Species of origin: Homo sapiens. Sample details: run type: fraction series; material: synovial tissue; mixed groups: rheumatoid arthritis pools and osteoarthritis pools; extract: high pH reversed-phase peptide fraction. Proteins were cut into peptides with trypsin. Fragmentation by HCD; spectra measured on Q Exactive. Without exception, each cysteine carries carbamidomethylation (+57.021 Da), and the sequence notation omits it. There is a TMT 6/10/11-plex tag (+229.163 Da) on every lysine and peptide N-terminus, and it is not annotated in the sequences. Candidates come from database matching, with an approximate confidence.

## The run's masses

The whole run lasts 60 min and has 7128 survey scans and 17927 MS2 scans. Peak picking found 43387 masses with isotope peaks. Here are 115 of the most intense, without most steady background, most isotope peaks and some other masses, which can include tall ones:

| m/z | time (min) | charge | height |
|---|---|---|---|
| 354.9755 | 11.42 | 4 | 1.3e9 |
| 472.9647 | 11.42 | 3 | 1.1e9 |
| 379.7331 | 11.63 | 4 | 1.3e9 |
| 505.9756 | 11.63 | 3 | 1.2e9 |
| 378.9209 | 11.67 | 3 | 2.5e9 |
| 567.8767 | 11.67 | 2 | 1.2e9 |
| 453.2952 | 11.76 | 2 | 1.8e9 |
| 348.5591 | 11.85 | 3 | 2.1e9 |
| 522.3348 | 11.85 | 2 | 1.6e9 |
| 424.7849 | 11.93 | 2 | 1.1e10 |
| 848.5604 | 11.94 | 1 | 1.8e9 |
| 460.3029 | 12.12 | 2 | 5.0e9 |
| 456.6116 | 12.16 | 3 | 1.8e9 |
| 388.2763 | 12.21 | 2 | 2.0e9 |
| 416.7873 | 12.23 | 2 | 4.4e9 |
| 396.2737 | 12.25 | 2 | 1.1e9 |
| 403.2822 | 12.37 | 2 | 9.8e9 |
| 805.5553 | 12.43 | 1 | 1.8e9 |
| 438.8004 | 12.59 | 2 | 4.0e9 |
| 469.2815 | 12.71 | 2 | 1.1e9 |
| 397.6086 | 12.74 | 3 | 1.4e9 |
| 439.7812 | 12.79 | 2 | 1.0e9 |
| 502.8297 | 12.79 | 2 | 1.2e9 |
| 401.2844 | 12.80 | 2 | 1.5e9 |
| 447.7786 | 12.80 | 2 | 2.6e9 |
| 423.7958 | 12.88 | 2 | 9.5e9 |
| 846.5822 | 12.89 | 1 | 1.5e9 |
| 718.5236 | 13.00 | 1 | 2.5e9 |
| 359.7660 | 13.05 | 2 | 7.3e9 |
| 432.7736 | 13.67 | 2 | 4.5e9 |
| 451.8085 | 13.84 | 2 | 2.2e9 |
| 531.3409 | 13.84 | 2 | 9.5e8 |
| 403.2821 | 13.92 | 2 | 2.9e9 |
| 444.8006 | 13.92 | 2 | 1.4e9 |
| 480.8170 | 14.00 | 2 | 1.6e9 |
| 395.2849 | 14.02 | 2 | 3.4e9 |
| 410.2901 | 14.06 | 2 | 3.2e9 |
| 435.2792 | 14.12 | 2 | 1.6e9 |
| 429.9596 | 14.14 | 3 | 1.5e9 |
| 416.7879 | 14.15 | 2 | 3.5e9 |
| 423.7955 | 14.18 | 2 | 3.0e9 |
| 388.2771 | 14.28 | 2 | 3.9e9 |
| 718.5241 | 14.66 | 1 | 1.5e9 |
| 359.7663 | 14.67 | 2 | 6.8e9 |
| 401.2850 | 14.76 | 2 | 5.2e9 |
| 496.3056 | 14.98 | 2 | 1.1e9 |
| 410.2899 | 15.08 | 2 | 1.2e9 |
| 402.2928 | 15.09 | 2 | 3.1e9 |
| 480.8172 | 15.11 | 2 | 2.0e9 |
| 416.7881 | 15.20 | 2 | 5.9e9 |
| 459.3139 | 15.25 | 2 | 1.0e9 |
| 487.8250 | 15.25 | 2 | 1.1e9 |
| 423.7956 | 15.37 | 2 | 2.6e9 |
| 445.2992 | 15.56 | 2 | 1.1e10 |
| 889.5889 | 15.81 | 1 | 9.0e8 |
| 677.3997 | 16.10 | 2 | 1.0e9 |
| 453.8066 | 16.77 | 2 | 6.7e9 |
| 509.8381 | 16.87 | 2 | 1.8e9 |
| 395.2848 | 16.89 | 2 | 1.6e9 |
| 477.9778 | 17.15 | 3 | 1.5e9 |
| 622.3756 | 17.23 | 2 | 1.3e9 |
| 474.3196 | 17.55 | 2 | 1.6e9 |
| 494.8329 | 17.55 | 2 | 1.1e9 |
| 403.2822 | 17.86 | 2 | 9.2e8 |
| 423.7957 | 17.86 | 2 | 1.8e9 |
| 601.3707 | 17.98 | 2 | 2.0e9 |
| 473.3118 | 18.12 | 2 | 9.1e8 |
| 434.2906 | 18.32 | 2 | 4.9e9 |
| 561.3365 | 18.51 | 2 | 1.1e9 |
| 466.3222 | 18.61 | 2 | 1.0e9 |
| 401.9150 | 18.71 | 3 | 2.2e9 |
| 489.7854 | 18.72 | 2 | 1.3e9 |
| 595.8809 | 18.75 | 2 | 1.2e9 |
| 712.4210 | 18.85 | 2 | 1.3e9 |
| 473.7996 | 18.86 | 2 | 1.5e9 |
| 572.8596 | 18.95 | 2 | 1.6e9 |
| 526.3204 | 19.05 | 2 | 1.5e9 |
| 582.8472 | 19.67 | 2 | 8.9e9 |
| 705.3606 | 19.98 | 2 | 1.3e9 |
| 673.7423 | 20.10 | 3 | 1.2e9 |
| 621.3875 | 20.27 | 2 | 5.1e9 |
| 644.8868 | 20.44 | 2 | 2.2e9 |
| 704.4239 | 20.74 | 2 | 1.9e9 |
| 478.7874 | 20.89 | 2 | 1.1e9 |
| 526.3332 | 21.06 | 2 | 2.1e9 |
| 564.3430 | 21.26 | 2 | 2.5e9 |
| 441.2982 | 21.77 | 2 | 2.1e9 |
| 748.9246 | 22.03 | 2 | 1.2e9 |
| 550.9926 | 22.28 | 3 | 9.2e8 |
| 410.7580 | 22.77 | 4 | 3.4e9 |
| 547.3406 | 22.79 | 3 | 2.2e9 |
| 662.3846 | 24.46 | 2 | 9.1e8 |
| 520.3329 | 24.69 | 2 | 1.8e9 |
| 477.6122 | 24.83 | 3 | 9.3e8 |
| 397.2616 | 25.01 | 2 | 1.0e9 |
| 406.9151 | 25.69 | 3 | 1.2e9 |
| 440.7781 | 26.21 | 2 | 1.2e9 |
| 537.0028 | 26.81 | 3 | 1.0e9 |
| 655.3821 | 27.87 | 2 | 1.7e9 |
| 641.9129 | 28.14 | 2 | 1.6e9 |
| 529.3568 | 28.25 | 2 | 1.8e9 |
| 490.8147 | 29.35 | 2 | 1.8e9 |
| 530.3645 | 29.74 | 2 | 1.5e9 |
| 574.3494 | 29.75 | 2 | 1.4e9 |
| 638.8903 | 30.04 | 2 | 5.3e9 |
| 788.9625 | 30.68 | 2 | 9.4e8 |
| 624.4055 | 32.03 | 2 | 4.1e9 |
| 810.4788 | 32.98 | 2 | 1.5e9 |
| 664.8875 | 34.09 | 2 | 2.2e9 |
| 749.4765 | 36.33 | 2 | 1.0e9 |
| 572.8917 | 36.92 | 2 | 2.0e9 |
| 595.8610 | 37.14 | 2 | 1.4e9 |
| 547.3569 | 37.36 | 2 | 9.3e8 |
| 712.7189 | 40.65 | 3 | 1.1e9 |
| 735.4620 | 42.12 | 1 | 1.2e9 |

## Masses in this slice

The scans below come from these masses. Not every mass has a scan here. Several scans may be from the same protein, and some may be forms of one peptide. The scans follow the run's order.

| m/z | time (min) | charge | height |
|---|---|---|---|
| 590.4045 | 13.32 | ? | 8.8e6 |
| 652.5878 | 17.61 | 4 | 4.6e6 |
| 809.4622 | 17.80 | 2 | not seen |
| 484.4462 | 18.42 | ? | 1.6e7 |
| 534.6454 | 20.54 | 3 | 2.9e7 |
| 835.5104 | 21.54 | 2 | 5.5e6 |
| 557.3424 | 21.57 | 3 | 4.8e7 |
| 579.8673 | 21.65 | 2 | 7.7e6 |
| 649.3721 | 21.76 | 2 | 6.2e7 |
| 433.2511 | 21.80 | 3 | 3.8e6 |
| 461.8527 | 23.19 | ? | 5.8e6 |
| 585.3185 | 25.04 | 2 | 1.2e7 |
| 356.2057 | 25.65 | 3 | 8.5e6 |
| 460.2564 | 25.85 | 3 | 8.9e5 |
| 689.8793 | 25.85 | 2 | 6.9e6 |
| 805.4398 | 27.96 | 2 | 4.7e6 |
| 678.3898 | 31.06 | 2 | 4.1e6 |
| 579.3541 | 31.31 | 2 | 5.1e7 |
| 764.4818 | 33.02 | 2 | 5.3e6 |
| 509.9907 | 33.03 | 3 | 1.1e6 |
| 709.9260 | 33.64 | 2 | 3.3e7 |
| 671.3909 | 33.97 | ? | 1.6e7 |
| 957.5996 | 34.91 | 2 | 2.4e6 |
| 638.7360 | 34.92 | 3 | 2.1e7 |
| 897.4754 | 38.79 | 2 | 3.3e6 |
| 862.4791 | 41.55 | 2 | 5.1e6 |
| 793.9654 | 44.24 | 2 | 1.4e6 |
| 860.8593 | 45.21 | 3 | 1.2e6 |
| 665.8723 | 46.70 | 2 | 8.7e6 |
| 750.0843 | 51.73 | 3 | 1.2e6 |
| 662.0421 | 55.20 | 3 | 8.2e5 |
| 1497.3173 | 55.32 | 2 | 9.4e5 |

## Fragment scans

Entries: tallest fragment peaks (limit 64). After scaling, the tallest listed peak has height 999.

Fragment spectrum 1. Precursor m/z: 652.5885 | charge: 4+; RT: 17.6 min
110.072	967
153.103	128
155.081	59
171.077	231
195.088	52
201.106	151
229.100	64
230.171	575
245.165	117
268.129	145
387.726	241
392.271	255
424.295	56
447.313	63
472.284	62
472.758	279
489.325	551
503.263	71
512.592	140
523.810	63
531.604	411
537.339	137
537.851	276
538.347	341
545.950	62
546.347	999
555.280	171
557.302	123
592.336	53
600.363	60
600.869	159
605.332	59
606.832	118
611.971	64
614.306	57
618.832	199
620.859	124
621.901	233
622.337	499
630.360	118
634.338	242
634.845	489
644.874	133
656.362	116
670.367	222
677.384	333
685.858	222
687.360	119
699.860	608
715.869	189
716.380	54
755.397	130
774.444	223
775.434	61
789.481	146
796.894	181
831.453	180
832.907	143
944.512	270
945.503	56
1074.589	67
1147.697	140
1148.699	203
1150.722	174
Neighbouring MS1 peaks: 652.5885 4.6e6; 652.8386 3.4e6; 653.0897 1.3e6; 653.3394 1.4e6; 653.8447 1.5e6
Peptide: unassigned

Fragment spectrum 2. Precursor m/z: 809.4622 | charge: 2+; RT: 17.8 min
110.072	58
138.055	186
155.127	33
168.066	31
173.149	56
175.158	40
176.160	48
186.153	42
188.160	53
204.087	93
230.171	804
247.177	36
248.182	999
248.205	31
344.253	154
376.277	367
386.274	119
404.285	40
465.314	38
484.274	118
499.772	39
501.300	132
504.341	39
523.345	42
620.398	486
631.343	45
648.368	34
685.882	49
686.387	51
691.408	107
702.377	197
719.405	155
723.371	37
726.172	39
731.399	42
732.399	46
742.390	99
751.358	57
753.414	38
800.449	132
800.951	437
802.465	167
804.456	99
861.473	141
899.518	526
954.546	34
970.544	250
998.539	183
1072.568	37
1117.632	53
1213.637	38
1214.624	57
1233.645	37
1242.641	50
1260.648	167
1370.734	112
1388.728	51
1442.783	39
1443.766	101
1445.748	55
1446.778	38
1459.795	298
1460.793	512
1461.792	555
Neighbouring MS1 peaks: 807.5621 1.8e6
Peptide: RDFAPP[Oxidation]GQQK [70%]
Source protein: Voltage-gated monoatomic cation channel TMEM109 (TMEM109, Q9BVC6), if the peptide is right
Fragment matches: {"cleaved tag": 230.171, "y1": 376.277, "b1": 386.274, "b2-NH3": 484.274, "b2": 501.300, "y2": 504.341, "b3-NH3": 631.343, "b3": 648.368, "a4": 691.408, "b4-NH3": 702.377, "b4": 719.405, "precursor-H2O++": 800.449, "precursor-NH3++": 800.951, "y5": 802.465, "y6": 899.518, "y7": 970.544, "y8": 1117.632, "b9": 1242.641}

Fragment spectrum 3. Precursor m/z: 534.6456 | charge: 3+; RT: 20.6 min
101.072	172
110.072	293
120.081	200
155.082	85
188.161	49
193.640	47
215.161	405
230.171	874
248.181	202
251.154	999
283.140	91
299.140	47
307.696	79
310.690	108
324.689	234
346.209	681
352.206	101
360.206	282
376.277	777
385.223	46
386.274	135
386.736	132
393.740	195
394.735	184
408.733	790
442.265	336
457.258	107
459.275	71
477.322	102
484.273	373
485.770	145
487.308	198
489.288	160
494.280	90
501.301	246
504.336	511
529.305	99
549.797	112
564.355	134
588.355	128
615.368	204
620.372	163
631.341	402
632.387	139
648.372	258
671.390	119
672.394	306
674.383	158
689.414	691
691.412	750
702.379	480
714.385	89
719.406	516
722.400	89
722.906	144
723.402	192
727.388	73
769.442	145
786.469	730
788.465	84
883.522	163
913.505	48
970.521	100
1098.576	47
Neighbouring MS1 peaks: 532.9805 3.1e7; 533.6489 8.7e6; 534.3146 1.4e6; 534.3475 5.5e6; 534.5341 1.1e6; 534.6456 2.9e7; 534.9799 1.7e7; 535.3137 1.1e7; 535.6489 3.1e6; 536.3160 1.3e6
Peptide: RDFAPPGQQK [99%]
Source protein: Voltage-gated monoatomic cation channel TMEM109 (TMEM109, Q9BVC6)
Fragment matches: {"Q immonium": 101.072, "F immonium": 120.081, "int(PG)": 155.082, "b1++": 193.640, "cleaved tag": 230.171, "b2++": 251.154, "int(PGQ)": 283.140, "b3++": 324.689, "b4++": 360.206, "y1": 376.277, "y5-NH3++": 385.223, "b1": 386.274, "y5++": 393.740, "b5++": 408.733, "y6++": 442.265, "b6++": 457.258, "b2-NH3": 484.273, "b7++": 485.770, "y2-NH3": 487.308, "b2": 501.301, "y2": 504.336, "b8++": 549.797, "y3-NH3": 615.368, "a3": 620.372, "b3-NH3": 631.341, "y3": 632.387, "b3": 648.372, "y4-NH3": 672.394, "y4": 689.414, "a4": 691.412, "b4-NH3": 702.379, "b4": 719.406, "y5-NH3": 769.442, "y5": 786.469, "y6": 883.522, "b6": 913.505, "b7": 970.521}

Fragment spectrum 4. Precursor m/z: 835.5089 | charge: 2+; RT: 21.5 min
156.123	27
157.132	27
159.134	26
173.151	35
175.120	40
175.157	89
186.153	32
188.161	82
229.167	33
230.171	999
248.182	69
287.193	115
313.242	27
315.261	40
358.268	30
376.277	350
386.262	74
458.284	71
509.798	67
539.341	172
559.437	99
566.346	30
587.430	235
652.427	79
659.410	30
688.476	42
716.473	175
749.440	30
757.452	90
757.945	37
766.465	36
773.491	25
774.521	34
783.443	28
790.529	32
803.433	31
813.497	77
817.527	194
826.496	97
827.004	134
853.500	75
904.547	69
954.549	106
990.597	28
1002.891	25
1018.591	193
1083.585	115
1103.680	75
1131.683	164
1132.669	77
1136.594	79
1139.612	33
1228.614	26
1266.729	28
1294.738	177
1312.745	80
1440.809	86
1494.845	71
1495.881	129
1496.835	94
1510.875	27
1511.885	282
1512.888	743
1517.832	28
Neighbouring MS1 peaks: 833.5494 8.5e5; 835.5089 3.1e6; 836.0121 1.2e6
Peptide: KETSNLYK [99%]
Source protein: Protein NipSnap homolog 2 (NIPSNAP2, O75323) (or a close relative)
Fragment matches: {"cleaved tag": 230.171, "y1-H2O": 358.268, "y1": 376.277, "b5++": 509.798, "y2": 539.341, "a1": 559.437, "b6++": 566.346, "b1": 587.430, "y3": 652.427, "a2": 688.476, "b2": 716.473, "y4-NH3": 749.440, "y4": 766.465, "b3": 817.527, "precursor-H2O++": 826.496, "precursor-NH3++": 827.004, "y5": 853.500, "b4": 904.547, "y6": 954.549, "a5": 990.597, "b5": 1018.591, "y7": 1083.585, "a6": 1103.680, "b6": 1131.683, "b7": 1294.738}

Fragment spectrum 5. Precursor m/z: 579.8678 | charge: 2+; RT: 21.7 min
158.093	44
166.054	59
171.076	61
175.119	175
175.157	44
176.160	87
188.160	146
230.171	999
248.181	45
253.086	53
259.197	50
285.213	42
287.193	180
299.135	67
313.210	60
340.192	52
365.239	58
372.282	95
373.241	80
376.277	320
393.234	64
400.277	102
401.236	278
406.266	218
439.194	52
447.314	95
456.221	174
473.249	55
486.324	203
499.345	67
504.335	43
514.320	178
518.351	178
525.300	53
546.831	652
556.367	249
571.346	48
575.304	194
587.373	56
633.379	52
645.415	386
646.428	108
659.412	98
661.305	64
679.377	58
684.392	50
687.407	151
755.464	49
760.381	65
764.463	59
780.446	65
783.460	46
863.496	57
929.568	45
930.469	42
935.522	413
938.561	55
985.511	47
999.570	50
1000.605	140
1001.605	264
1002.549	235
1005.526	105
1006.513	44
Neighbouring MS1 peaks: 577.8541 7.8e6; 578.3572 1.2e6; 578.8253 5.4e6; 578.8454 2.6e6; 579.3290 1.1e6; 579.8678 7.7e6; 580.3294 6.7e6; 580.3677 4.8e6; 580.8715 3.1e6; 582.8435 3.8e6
Peptide: GNLP[Oxidation]GVK [50%]
Source protein: Prolyl 4-hydroxylase subunit alpha-1 (P4HA1, P13674), if the peptide is right
Fragment matches: {"cleaved tag": 230.171, "a1": 259.197, "b1": 287.193, "a2": 373.241, "y1": 376.277, "b2": 401.236, "a3": 486.324, "b3": 514.320, "y4": 645.415, "b5": 684.392, "a6": 755.464, "b6": 783.460}

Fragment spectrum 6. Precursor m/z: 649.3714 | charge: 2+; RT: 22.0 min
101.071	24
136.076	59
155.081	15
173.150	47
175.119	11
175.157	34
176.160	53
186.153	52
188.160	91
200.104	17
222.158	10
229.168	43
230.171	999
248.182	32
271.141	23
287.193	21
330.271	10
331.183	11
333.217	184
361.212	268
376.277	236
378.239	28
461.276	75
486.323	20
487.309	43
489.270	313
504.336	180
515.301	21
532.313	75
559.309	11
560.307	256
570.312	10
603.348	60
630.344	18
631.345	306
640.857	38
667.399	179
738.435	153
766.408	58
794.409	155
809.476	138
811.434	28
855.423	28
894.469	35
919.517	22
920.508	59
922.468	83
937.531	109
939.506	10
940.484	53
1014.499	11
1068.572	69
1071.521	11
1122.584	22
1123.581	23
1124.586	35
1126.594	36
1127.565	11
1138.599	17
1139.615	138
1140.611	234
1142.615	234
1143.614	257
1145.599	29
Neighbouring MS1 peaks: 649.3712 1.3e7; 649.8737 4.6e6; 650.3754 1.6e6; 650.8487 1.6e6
Peptide: MQAAYQK [99%]
Source protein: Hemoglobin subunit delta (HBD, P02042) (or a close relative)
Fragment matches: {"Q immonium": 101.071, "Y immonium": 136.076, "int(QA)": 200.104, "cleaved tag": 230.171, "int(QAA)": 271.141, "a1": 333.217, "b1": 361.212, "y1": 376.277, "a2": 461.276, "y2-H2O": 486.323, "y2-NH3": 487.309, "b2": 489.270, "y2": 504.336, "a3": 532.313, "b3": 560.307, "a4": 603.348, "b4": 631.345, "precursor-NH3++": 640.857, "y3": 667.399, "y4": 738.435, "a5": 766.408, "b5": 794.409, "y5": 809.476, "a6": 894.469, "y6-NH3": 920.508, "b6": 922.468, "y6": 937.531}

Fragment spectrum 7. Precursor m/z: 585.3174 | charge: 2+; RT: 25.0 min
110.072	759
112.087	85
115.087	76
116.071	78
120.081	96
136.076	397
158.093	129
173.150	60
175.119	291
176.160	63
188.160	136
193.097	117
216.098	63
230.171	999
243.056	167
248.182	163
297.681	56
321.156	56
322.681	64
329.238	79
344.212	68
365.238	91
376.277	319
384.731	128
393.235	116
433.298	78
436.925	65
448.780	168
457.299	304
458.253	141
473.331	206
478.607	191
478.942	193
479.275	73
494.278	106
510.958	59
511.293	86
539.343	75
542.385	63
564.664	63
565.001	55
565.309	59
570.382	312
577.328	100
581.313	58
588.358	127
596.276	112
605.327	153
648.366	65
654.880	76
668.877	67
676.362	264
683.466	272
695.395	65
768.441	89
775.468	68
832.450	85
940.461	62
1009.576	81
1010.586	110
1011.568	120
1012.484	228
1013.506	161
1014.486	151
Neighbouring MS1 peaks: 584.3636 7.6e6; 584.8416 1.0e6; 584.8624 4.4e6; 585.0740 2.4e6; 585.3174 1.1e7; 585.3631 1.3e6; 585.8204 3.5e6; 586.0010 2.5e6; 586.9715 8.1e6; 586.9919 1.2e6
Peptide: NNFAVGYR [99%]
Source protein: Non-selective voltage-gated ion channel VDAC2 (VDAC2, P45880)
Fragment matches: {"R-NH3 immonium": 112.087, "F immonium": 120.081, "Y immonium": 136.076, "y1-NH3": 158.093, "y1": 175.119, "cleaved tag": 230.171, "y2-NH3": 321.156, "b1": 344.212, "b2": 458.253, "y4": 494.278, "y5": 565.309, "a3": 577.328, "b3": 605.327, "a4": 648.366, "b4": 676.362, "b6": 832.450}

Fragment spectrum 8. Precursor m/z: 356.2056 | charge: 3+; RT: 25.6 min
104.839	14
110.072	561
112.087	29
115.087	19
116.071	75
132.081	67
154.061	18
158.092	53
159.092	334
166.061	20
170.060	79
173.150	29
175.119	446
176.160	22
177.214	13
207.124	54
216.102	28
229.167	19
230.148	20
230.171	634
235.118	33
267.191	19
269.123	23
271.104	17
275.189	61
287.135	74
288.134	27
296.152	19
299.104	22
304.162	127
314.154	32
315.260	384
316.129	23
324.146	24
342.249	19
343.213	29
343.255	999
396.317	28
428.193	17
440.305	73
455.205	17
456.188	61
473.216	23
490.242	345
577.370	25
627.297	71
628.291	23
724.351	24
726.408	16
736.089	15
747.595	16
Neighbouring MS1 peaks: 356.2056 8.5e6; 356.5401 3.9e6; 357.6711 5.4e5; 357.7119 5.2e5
Peptide: IPHPSMR [80%]
Source protein: Runt-related transcription factor 2 (RUNX2, Q13950), if the peptide is right
Fragment matches: {"H immonium": 110.072, "R-NH3 immonium": 112.087, "y1-NH3": 158.092, "y1": 175.119, "int(PH-CO)": 207.124, "cleaved tag": 230.171, "int(PH)": 235.118, "y5++": 314.154, "a1": 315.260, "int(PSM)": 316.129, "b1": 343.255, "b2": 440.305, "y4-NH3": 473.216, "y4": 490.242, "b3": 577.370, "y5": 627.297, "y6": 724.351}

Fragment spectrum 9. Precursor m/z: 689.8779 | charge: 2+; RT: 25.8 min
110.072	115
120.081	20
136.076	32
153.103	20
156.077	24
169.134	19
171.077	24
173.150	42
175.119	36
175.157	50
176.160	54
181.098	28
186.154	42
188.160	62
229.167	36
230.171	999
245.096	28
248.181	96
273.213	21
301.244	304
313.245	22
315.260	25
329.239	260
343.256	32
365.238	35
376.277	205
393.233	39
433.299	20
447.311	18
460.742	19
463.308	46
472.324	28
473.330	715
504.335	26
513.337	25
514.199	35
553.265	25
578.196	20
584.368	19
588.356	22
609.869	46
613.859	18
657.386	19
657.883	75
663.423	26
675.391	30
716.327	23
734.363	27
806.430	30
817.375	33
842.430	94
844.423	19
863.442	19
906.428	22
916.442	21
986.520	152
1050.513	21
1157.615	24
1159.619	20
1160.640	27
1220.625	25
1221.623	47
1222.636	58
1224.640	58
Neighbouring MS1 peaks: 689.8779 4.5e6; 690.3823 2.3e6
Peptide: YCYTVSK [90%]
Source protein: Regulator of microtubule dynamics protein 2 (RMDN2, Q96LZ7)
Fragment matches: {"Y immonium": 136.076, "cleaved tag": 230.171, "a1": 365.238, "y1": 376.277, "b1": 393.233, "y2": 463.308, "b2": 553.265, "y4": 663.423, "b3": 716.327, "b4": 817.375, "b5": 916.442, "y6": 986.520}

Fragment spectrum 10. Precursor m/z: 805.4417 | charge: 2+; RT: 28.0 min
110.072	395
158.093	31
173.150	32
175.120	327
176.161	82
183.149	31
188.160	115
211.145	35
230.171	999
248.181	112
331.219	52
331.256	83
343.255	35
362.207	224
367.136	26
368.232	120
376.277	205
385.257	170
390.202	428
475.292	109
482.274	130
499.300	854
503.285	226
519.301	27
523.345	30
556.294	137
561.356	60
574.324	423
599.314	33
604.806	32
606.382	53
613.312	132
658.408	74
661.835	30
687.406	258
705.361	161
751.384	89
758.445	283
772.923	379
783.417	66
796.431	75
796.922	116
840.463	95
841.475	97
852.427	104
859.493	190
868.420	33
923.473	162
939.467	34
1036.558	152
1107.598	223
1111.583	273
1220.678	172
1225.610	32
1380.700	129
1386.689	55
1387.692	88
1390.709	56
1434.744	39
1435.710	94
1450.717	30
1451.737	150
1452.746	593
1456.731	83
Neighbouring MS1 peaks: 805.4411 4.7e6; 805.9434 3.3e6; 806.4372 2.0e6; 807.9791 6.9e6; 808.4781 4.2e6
Peptide: CLALATHDNPLR [99%]
Source protein: Sarcoplasmic/endoplasmic reticulum calcium ATPase 2 (ATP2A2, P16615)
Fragment matches: {"H immonium": 110.072, "y1-NH3": 158.093, "y1": 175.120, "int(PL-CO)": 183.149, "int(PL)": 211.145, "cleaved tag": 230.171, "a1": 362.207, "int(HDN)": 367.136, "y3-NH3": 368.232, "y3": 385.257, "b1": 390.202, "a2": 475.292, "y4-NH3": 482.274, "y4": 499.300, "b2": 503.285, "b8++": 556.294, "b3": 574.324, "b9-NH3++": 604.806, "b9++": 613.312, "b4": 687.406, "y6": 751.384, "b5": 758.445, "precursor-H2O++": 796.431, "precursor-NH3++": 796.922, "b6-H2O": 841.475, "y7": 852.427, "b6": 859.493, "y8": 923.473, "y9": 1036.558, "y10": 1107.598, "b8": 1111.583, "y11": 1220.678}

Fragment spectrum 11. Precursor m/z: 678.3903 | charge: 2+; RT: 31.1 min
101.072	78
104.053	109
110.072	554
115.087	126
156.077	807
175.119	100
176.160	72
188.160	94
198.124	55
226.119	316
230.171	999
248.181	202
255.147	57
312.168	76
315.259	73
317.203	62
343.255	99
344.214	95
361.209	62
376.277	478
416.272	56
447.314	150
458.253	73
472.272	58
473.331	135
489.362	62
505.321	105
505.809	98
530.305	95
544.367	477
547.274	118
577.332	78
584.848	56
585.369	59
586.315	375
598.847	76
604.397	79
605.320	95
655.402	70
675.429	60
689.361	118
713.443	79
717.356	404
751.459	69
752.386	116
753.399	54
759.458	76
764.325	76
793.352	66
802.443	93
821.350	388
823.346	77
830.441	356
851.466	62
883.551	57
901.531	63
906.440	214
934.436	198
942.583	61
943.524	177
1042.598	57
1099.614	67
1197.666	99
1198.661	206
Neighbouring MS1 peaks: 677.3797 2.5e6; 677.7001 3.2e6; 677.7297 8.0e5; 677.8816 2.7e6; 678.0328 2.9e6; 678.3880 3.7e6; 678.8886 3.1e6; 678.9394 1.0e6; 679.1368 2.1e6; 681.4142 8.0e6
Peptide: NNFFVEK [90%]
Source protein: Ubiquitin carboxyl-terminal hydrolase 39 (USP39, Q53GS9)
Fragment matches: {"cleaved tag": 230.171, "b1": 344.214, "y1": 376.277, "b2": 458.253, "y2": 505.321, "a3": 577.332, "y3": 604.397, "b3": 605.320, "y4": 751.459, "b4": 752.386, "b5": 851.466}

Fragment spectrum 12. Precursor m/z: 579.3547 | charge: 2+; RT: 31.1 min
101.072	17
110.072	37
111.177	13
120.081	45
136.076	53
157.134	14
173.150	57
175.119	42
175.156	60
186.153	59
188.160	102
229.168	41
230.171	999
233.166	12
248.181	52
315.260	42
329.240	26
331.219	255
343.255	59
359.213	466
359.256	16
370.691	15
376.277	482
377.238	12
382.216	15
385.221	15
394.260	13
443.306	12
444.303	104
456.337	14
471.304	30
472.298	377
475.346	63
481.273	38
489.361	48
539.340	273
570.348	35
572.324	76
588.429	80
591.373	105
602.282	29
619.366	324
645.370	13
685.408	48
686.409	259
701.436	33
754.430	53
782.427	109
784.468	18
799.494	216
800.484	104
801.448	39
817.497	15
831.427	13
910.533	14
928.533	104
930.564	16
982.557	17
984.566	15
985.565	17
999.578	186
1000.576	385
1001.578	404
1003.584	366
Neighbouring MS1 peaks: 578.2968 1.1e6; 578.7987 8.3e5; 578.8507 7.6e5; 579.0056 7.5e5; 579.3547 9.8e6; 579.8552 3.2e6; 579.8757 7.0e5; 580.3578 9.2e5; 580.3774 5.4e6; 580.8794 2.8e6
Peptide: unidentified

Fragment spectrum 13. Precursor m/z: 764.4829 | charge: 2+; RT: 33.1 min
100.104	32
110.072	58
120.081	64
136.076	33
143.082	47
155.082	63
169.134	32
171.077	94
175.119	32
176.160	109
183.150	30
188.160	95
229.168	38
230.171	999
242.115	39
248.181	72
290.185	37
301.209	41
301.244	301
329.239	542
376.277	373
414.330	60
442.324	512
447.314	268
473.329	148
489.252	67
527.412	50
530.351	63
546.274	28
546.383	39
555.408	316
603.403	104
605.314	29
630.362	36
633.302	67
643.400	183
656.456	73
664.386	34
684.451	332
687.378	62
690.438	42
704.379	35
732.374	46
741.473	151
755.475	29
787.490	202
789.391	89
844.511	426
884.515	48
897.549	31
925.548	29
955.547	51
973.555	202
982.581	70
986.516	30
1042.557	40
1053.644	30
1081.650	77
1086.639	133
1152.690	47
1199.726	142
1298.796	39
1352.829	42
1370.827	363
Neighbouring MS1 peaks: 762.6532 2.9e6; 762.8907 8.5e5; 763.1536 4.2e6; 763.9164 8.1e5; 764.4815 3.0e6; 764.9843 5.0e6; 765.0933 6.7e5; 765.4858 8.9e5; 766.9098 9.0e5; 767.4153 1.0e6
Peptide: VLLEGPSGVAK [99%]
Source protein: Isoform 3 of Aspartyl/asparaginyl beta-hydroxylase (ASPH, Q12797-3)
Fragment matches: {"int(GP)": 155.082, "cleaved tag": 230.171, "int(GPS)": 242.115, "a1": 301.244, "b1": 329.239, "y1": 376.277, "a2": 414.330, "b2": 442.324, "y2": 447.314, "a3": 527.412, "y3": 546.383, "b3": 555.408, "y4": 603.403, "a4": 656.456, "b4": 684.451, "y5": 690.438, "b5": 741.473, "precursor-H2O++": 755.475, "y6": 787.490, "y7": 844.511, "y8-H2O": 955.547, "y8": 973.555, "b8": 982.581, "b9": 1081.650, "y9": 1086.639, "b10": 1152.690, "y10": 1199.726}

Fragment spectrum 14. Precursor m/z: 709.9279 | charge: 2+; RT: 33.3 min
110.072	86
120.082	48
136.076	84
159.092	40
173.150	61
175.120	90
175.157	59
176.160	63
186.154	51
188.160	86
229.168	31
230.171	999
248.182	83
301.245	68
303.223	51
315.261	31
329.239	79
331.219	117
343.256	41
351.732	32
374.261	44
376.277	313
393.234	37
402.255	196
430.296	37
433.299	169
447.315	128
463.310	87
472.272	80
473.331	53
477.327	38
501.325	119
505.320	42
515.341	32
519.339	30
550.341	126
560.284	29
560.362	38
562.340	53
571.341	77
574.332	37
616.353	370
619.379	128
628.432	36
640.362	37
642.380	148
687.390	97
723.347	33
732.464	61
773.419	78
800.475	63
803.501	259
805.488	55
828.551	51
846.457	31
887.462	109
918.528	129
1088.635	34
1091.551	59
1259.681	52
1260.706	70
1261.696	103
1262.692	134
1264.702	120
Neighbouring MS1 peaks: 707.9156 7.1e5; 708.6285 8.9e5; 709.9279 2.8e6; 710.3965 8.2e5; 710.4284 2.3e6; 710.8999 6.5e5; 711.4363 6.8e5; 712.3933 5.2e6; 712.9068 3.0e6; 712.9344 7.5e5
Peptide: TAVN[Deamidated]ALWGK [99%]
Source protein: Hemoglobin subunit delta (HBD, P02042) (or a close relative)
Fragment matches: {"W immonium": 159.092, "cleaved tag": 230.171, "a1": 303.223, "b1": 331.219, "a2": 374.261, "y1": 376.277, "b2": 402.255, "y2": 433.299, "a3": 473.331, "b3": 501.325, "b4": 616.353, "y3": 619.379, "b5": 687.390, "y4": 732.464, "b6": 800.475, "y5": 803.501, "y6": 918.528, "y8": 1088.635}

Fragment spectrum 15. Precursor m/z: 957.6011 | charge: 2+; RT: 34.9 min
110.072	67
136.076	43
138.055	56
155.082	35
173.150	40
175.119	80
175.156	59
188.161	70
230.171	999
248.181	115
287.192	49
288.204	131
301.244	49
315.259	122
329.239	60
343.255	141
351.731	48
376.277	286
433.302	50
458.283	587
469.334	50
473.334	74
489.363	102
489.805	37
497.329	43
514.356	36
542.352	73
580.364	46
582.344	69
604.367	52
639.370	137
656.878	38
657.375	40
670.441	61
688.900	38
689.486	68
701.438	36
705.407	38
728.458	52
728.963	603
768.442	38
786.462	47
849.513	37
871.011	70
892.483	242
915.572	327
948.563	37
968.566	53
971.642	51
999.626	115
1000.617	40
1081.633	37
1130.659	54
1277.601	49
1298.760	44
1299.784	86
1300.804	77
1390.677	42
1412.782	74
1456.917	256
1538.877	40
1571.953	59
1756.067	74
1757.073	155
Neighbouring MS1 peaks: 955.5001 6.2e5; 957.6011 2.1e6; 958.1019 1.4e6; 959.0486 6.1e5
Peptide: IDPSKPESILK [99%]
Source protein: LRP chaperone MESD (MESD, Q14696)
Fragment matches: {"cleaved tag": 230.171, "a1": 315.259, "b1": 343.255, "y1": 376.277, "b2": 458.283, "y2": 489.363, "int(PSK)": 542.352, "b8++": 656.878, "int(DPSK)": 657.375, "y9++": 728.963, "int(PSKPE)": 768.442, "y6": 915.572, "b5": 999.626, "y9": 1456.917, "y10": 1571.953}

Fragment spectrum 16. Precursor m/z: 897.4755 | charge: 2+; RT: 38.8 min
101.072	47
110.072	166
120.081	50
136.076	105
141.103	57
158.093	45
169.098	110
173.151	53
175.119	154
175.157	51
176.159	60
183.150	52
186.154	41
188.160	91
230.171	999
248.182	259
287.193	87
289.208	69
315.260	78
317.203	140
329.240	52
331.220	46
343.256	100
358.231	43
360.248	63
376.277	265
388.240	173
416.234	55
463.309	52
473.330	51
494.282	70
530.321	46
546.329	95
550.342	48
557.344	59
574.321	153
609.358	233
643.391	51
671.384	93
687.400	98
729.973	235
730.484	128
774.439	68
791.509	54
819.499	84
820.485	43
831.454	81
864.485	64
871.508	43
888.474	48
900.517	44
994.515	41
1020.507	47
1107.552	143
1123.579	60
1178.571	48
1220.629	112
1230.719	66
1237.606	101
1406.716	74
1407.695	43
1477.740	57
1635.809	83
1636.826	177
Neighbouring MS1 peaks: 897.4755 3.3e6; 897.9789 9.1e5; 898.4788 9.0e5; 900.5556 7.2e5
Peptide: SAWLSGYENPVVSR [99%]
Source protein: Prolyl 4-hydroxylase subunit alpha-1 (P4HA1, P13674)
Fragment matches: {"Y immonium": 136.076, "y1-NH3": 158.093, "y1": 175.119, "cleaved tag": 230.171, "a1": 289.208, "b1": 317.203, "a2": 360.248, "b2": 388.240, "a3": 546.329, "y5": 557.344, "b3": 574.321, "y6": 671.384, "b4": 687.400, "b5": 774.439, "b6": 831.454, "precursor-H2O++": 888.474, "b7": 994.515, "y9": 1020.507, "y10": 1107.552, "b8": 1123.579, "y11": 1220.629, "b9": 1237.606, "y12": 1406.716, "y13": 1477.740}

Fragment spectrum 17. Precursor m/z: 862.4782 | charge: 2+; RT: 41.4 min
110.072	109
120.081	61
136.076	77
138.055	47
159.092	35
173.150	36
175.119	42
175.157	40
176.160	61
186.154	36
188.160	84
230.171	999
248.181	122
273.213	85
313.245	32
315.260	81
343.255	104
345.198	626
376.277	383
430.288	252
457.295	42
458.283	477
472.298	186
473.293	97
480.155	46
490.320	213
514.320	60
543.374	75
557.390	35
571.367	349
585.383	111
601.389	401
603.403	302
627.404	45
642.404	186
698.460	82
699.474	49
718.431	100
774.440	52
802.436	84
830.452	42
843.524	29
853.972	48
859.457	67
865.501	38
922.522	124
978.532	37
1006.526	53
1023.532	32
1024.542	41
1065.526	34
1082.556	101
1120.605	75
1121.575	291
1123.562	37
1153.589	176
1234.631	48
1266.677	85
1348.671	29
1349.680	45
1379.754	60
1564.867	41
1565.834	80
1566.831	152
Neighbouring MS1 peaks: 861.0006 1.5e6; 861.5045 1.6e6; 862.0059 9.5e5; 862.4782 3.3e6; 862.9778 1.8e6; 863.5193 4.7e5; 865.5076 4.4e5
Peptide: DIIACGFDINK [99%]
Source protein: Tryptophan--tRNA ligase, cytoplasmic (WARS1, P23381)
Fragment matches: {"F immonium": 120.081, "cleaved tag": 230.171, "b1": 345.198, "y1": 376.277, "a2": 430.288, "b2": 458.283, "y2-NH3": 473.293, "int(CGFD)": 480.155, "y2": 490.320, "a3": 543.374, "b3": 571.367, "y3": 603.403, "b4": 642.404, "y4": 718.431, "a5": 774.440, "b5": 802.436, "precursor-NH3++": 853.972, "b6": 859.457, "y5": 865.501, "y6": 922.522, "a7": 978.532, "b7": 1006.526, "y7-NH3": 1065.526, "y7": 1082.556, "y8": 1153.589, "b9": 1234.631, "y9": 1266.677, "b10": 1348.671, "b10 isotope": 1349.680, "y10": 1379.754}

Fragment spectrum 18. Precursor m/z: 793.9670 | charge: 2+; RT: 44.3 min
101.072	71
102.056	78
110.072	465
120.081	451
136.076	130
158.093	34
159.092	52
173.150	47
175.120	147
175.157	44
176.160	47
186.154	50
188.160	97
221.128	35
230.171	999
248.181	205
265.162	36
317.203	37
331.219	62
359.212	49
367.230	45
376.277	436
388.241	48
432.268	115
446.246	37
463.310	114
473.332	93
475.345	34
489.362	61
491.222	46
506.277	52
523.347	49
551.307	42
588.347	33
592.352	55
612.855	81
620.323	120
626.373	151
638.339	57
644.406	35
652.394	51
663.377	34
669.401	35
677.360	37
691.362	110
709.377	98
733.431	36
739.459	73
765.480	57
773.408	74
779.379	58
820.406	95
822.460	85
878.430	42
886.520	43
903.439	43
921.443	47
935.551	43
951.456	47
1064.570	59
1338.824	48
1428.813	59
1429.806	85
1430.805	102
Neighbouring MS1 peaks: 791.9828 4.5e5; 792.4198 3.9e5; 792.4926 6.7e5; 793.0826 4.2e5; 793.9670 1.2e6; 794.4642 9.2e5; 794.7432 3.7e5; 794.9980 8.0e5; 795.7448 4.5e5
Peptide: TGYSAILEFK [99%]
Source protein: Oxysterol-binding protein-related protein 8 (OSBPL8, Q9BZF1)
Fragment matches: {"E immonium": 102.056, "F immonium": 120.081, "Y immonium": 136.076, "cleaved tag": 230.171, "b1": 331.219, "y1": 376.277, "b2": 388.241, "y2": 523.347, "b3": 551.307, "b4-H2O": 620.323, "b4": 638.339, "y3": 652.394, "b5-H2O": 691.362, "b5": 709.377, "y4": 765.480, "b6": 822.460, "b7": 935.551}

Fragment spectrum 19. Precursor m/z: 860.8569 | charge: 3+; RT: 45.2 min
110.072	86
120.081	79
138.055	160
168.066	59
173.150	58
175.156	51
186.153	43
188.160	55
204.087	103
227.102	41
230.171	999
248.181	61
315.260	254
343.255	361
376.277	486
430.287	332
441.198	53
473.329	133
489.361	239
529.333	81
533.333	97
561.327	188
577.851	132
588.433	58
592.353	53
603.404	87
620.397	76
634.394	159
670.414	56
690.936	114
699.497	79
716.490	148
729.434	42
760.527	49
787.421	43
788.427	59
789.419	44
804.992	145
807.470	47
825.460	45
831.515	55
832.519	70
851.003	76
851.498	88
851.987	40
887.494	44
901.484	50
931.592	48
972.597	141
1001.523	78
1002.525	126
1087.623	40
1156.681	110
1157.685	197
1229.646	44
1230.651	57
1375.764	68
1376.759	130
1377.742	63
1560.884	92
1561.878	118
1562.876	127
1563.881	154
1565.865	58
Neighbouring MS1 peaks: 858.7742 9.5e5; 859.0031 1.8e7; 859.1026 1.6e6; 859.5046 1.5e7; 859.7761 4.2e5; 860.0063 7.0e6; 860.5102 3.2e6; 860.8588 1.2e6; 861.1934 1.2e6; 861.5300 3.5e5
Peptide: DIKPQNLLLDPDTAVLK [99%]
Source protein: Glycogen synthase kinase-3 beta (GSK3B, P49841)
Fragment matches: {"cleaved tag": 230.171, "y1": 376.277, "a2": 430.287, "int(LDPD)": 441.198, "y2": 489.361, "b6++": 577.851, "y3": 588.433, "b7++": 634.394, "b8++": 690.936, "b10++": 804.992, "y7": 972.597, "y8": 1087.623}

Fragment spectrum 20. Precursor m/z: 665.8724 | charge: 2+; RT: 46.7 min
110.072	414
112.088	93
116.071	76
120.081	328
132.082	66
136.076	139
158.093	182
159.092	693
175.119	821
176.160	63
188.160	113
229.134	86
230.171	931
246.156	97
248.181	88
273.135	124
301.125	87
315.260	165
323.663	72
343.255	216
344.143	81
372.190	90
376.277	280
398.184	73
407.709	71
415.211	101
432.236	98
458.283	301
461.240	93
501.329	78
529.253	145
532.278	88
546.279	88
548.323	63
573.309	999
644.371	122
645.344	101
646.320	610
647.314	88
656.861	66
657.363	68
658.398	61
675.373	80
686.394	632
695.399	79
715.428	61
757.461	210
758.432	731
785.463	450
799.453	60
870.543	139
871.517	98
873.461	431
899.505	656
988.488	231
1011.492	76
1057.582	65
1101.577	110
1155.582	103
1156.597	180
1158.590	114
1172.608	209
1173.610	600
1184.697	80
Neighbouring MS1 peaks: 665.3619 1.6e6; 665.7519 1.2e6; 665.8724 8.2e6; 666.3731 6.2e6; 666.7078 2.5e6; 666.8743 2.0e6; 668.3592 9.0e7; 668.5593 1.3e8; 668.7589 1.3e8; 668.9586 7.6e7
Peptide: LDDLVNWAR [99%]
Source protein: NADH dehydrogenase [ubiquinone] iron-sulfur protein 7, mitochondrial (NDUFS7, O75251)
Fragment matches: {"R-NH3 immonium": 112.088, "y1-NH3": 158.093, "W immonium": 159.092, "y1": 175.119, "cleaved tag": 230.171, "y2": 246.156, "a1": 315.260, "b1": 343.255, "int(DDL)": 344.143, "y3-NH3": 415.211, "y3": 432.236, "b2": 458.283, "y4-NH3": 529.253, "y4": 546.279, "b3": 573.309, "y5": 645.344, "precursor-H2O++": 656.861, "precursor-NH3++": 657.363, "a4": 658.398, "b4": 686.394, "y6": 758.432, "b5": 785.463, "a6": 871.517, "y7": 873.461, "b6": 899.505, "y8": 988.488}

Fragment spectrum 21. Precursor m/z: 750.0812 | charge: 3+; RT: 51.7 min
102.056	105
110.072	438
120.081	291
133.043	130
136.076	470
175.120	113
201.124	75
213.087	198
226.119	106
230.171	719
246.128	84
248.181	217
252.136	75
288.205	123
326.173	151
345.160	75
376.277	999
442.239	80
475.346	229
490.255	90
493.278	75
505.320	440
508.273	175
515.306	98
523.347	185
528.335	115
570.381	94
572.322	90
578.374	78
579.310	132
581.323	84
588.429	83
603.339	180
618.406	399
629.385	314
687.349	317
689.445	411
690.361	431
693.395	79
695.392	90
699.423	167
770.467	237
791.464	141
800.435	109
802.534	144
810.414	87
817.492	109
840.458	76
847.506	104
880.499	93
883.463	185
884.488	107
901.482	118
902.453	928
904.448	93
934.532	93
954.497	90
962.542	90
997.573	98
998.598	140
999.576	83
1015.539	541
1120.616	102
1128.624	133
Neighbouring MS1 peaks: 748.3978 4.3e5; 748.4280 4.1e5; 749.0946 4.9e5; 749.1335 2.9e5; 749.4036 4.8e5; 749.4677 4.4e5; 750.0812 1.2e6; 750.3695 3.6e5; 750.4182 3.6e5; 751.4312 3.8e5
Peptide: MELSPDLISACLALEK [99%]
Source protein: KN motif and ankyrin repeat domain-containing protein 2 (KANK2, Q63ZY3)
Fragment matches: {"E immonium": 102.056, "C(cam) immonium": 133.043, "cleaved tag": 230.171, "int(PDL)": 326.173, "int(ACL)": 345.160, "y1": 376.277, "b2": 490.255, "y2": 505.320, "b3": 603.339, "y3": 618.406, "y4": 689.445, "y5": 802.534, "b6": 902.453, "b7": 1015.539, "y8": 1120.616, "b8": 1128.624}

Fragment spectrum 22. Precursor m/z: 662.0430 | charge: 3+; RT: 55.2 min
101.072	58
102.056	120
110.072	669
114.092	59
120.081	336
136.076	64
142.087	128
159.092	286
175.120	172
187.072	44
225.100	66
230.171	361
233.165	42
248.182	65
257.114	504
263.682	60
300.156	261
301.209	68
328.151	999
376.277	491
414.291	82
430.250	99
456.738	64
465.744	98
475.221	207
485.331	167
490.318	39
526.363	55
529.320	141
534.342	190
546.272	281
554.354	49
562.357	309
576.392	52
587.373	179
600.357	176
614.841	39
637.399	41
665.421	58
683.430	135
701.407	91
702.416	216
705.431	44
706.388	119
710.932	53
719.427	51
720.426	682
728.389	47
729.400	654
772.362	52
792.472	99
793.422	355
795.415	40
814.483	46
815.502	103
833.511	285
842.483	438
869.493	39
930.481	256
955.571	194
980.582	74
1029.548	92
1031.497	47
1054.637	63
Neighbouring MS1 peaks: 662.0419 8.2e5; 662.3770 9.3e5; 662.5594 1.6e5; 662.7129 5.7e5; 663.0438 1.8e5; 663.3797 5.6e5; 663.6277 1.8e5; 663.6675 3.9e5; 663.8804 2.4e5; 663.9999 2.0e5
Peptide: AEVAELLVHSGDFLVR [99%]
Source protein: Tyrosine-protein kinase Fes/Fps (FES, P07332)
Fragment matches: {"E immonium": 102.056, "H immonium": 110.072, "F immonium": 120.081, "y1": 175.120, "cleaved tag": 230.171, "int(EVA)": 300.156, "b1": 301.209, "b2": 430.250, "y8-H2O++": 456.738, "y8++": 465.744, "b3": 529.320, "y4": 534.342, "b4": 600.357, "a5": 701.407, "y6": 706.388, "b5": 729.400, "y7": 793.422, "b6": 842.483, "y8": 930.481, "b7": 955.571, "y9": 1029.548, "b8": 1054.637}

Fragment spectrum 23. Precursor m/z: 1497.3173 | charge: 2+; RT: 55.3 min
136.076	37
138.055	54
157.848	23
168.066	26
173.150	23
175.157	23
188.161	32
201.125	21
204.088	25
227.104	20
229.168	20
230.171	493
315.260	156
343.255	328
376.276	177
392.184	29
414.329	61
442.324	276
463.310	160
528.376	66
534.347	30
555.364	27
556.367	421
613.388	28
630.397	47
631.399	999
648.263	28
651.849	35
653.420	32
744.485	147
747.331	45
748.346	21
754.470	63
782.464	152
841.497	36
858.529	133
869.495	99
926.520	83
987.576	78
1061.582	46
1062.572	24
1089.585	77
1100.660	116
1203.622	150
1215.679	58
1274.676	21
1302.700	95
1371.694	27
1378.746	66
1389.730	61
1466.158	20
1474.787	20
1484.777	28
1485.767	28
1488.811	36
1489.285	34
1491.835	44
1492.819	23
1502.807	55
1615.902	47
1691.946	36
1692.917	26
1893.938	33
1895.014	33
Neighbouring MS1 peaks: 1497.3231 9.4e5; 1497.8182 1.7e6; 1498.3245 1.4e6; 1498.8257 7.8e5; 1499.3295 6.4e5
Peptide: LVNPESGYNVSLLYDLENLPASK [99%]
Source protein: Actin-related protein 2/3 complex subunit 2 (ARPC2, O15144)
Fragment matches: {"Y immonium": 136.076, "int(SL)": 201.125, "int(PE)": 227.104, "cleaved tag": 230.171, "a1": 315.260, "b1": 343.255, "y1": 376.276, "int(LYD)": 392.184, "a2": 414.329, "b2": 442.324, "y2": 463.310, "a3": 528.376, "y3": 534.347, "b3": 556.367, "y4-H2O": 613.388, "y4": 631.399, "int(PESGYN)": 648.263, "b4": 653.420, "y5": 744.485, "a5": 754.470, "b5": 782.464, "y6-NH3": 841.497, "y6": 858.529, "b6": 869.495, "b7": 926.520, "y7": 987.576, "a8": 1061.582, "b8": 1089.585, "y8": 1100.660, "b9": 1203.622, "y9": 1215.679, "b10": 1302.700, "y10": 1378.746, "b11": 1389.730, "y11-NH3": 1474.787, "b12-NH3": 1485.767, "precursor-NH3++": 1488.811, "y11": 1491.835, "b12": 1502.807, "b13": 1615.902, "y13": 1691.946}

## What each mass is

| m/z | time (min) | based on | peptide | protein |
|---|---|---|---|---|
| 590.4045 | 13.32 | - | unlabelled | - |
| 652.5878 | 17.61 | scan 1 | unlabelled | - |
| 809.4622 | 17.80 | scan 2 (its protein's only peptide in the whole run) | RDFAPP[Oxidation]GQQK (uncertain) | TMEM109, if the peptide is right (rests on one peptide) |
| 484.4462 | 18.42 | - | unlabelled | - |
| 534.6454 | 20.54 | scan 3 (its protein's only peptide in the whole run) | RDFAPPGQQK | TMEM109 (rests on one peptide) |
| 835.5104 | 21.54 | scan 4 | KETSNLYK | NIPSNAP2 (or a close relative) |
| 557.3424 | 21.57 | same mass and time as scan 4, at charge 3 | KETSNLYK | NIPSNAP2 (or a close relative) |
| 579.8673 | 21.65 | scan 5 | GNLP[Oxidation]GVK (only a guess) | P4HA1, if the peptide is right |
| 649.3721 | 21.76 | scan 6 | MQAAYQK | HBD (or a close relative) |
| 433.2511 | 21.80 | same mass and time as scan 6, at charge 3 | MQAAYQK | HBD (or a close relative) |
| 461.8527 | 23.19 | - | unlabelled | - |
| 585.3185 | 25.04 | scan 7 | NNFAVGYR | VDAC2 |
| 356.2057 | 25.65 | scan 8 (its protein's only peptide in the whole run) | IPHPSMR (uncertain) | RUNX2, if the peptide is right (rests on one peptide) |
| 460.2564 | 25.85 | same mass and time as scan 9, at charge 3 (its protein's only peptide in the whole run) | YCYTVSK | RMDN2 (rests on one peptide) |
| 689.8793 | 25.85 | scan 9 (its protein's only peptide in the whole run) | YCYTVSK | RMDN2 (rests on one peptide) |
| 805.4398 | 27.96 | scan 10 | CLALATHDNPLR | ATP2A2 |
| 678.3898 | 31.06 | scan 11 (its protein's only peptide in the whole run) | NNFFVEK | USP39 (rests on one peptide) |
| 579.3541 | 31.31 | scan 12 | unlabelled | - |
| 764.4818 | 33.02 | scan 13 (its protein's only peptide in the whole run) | VLLEGPSGVAK | ASPH (rests on one peptide) |
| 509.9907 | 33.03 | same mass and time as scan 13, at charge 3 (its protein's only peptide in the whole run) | VLLEGPSGVAK | ASPH (rests on one peptide) |
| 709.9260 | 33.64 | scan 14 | TAVN[Deamidated]ALWGK | HBD (or a close relative) |
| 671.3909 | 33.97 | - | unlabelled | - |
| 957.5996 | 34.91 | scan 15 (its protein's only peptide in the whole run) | IDPSKPESILK | MESD (rests on one peptide) |
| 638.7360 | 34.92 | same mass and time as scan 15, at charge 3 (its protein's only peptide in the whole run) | IDPSKPESILK | MESD (rests on one peptide) |
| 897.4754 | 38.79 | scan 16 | SAWLSGYENPVVSR | P4HA1 |
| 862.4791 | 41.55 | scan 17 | DIIACGFDINK | WARS1 |
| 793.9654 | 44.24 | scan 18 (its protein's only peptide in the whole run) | TGYSAILEFK | OSBPL8 (rests on one peptide) |
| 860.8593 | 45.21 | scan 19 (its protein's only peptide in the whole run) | DIKPQNLLLDPDTAVLK | GSK3B (rests on one peptide) |
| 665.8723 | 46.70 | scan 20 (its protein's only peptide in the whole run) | LDDLVNWAR | NDUFS7 (rests on one peptide) |
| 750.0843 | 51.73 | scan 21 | MELSPDLISACLALEK | KANK2 |
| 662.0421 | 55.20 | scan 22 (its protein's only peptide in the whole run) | AEVAELLVHSGDFLVR | FES (rests on one peptide) |
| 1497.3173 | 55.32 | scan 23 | LVNPESGYNVSLLYDLENLPASK | ARPC2 |

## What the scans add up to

- Scans 6 and 14: 2 peptides of Hemoglobin subunit delta (HBD, P02042). These scans cover residues 10-18 and 127-133 of its 147 residues.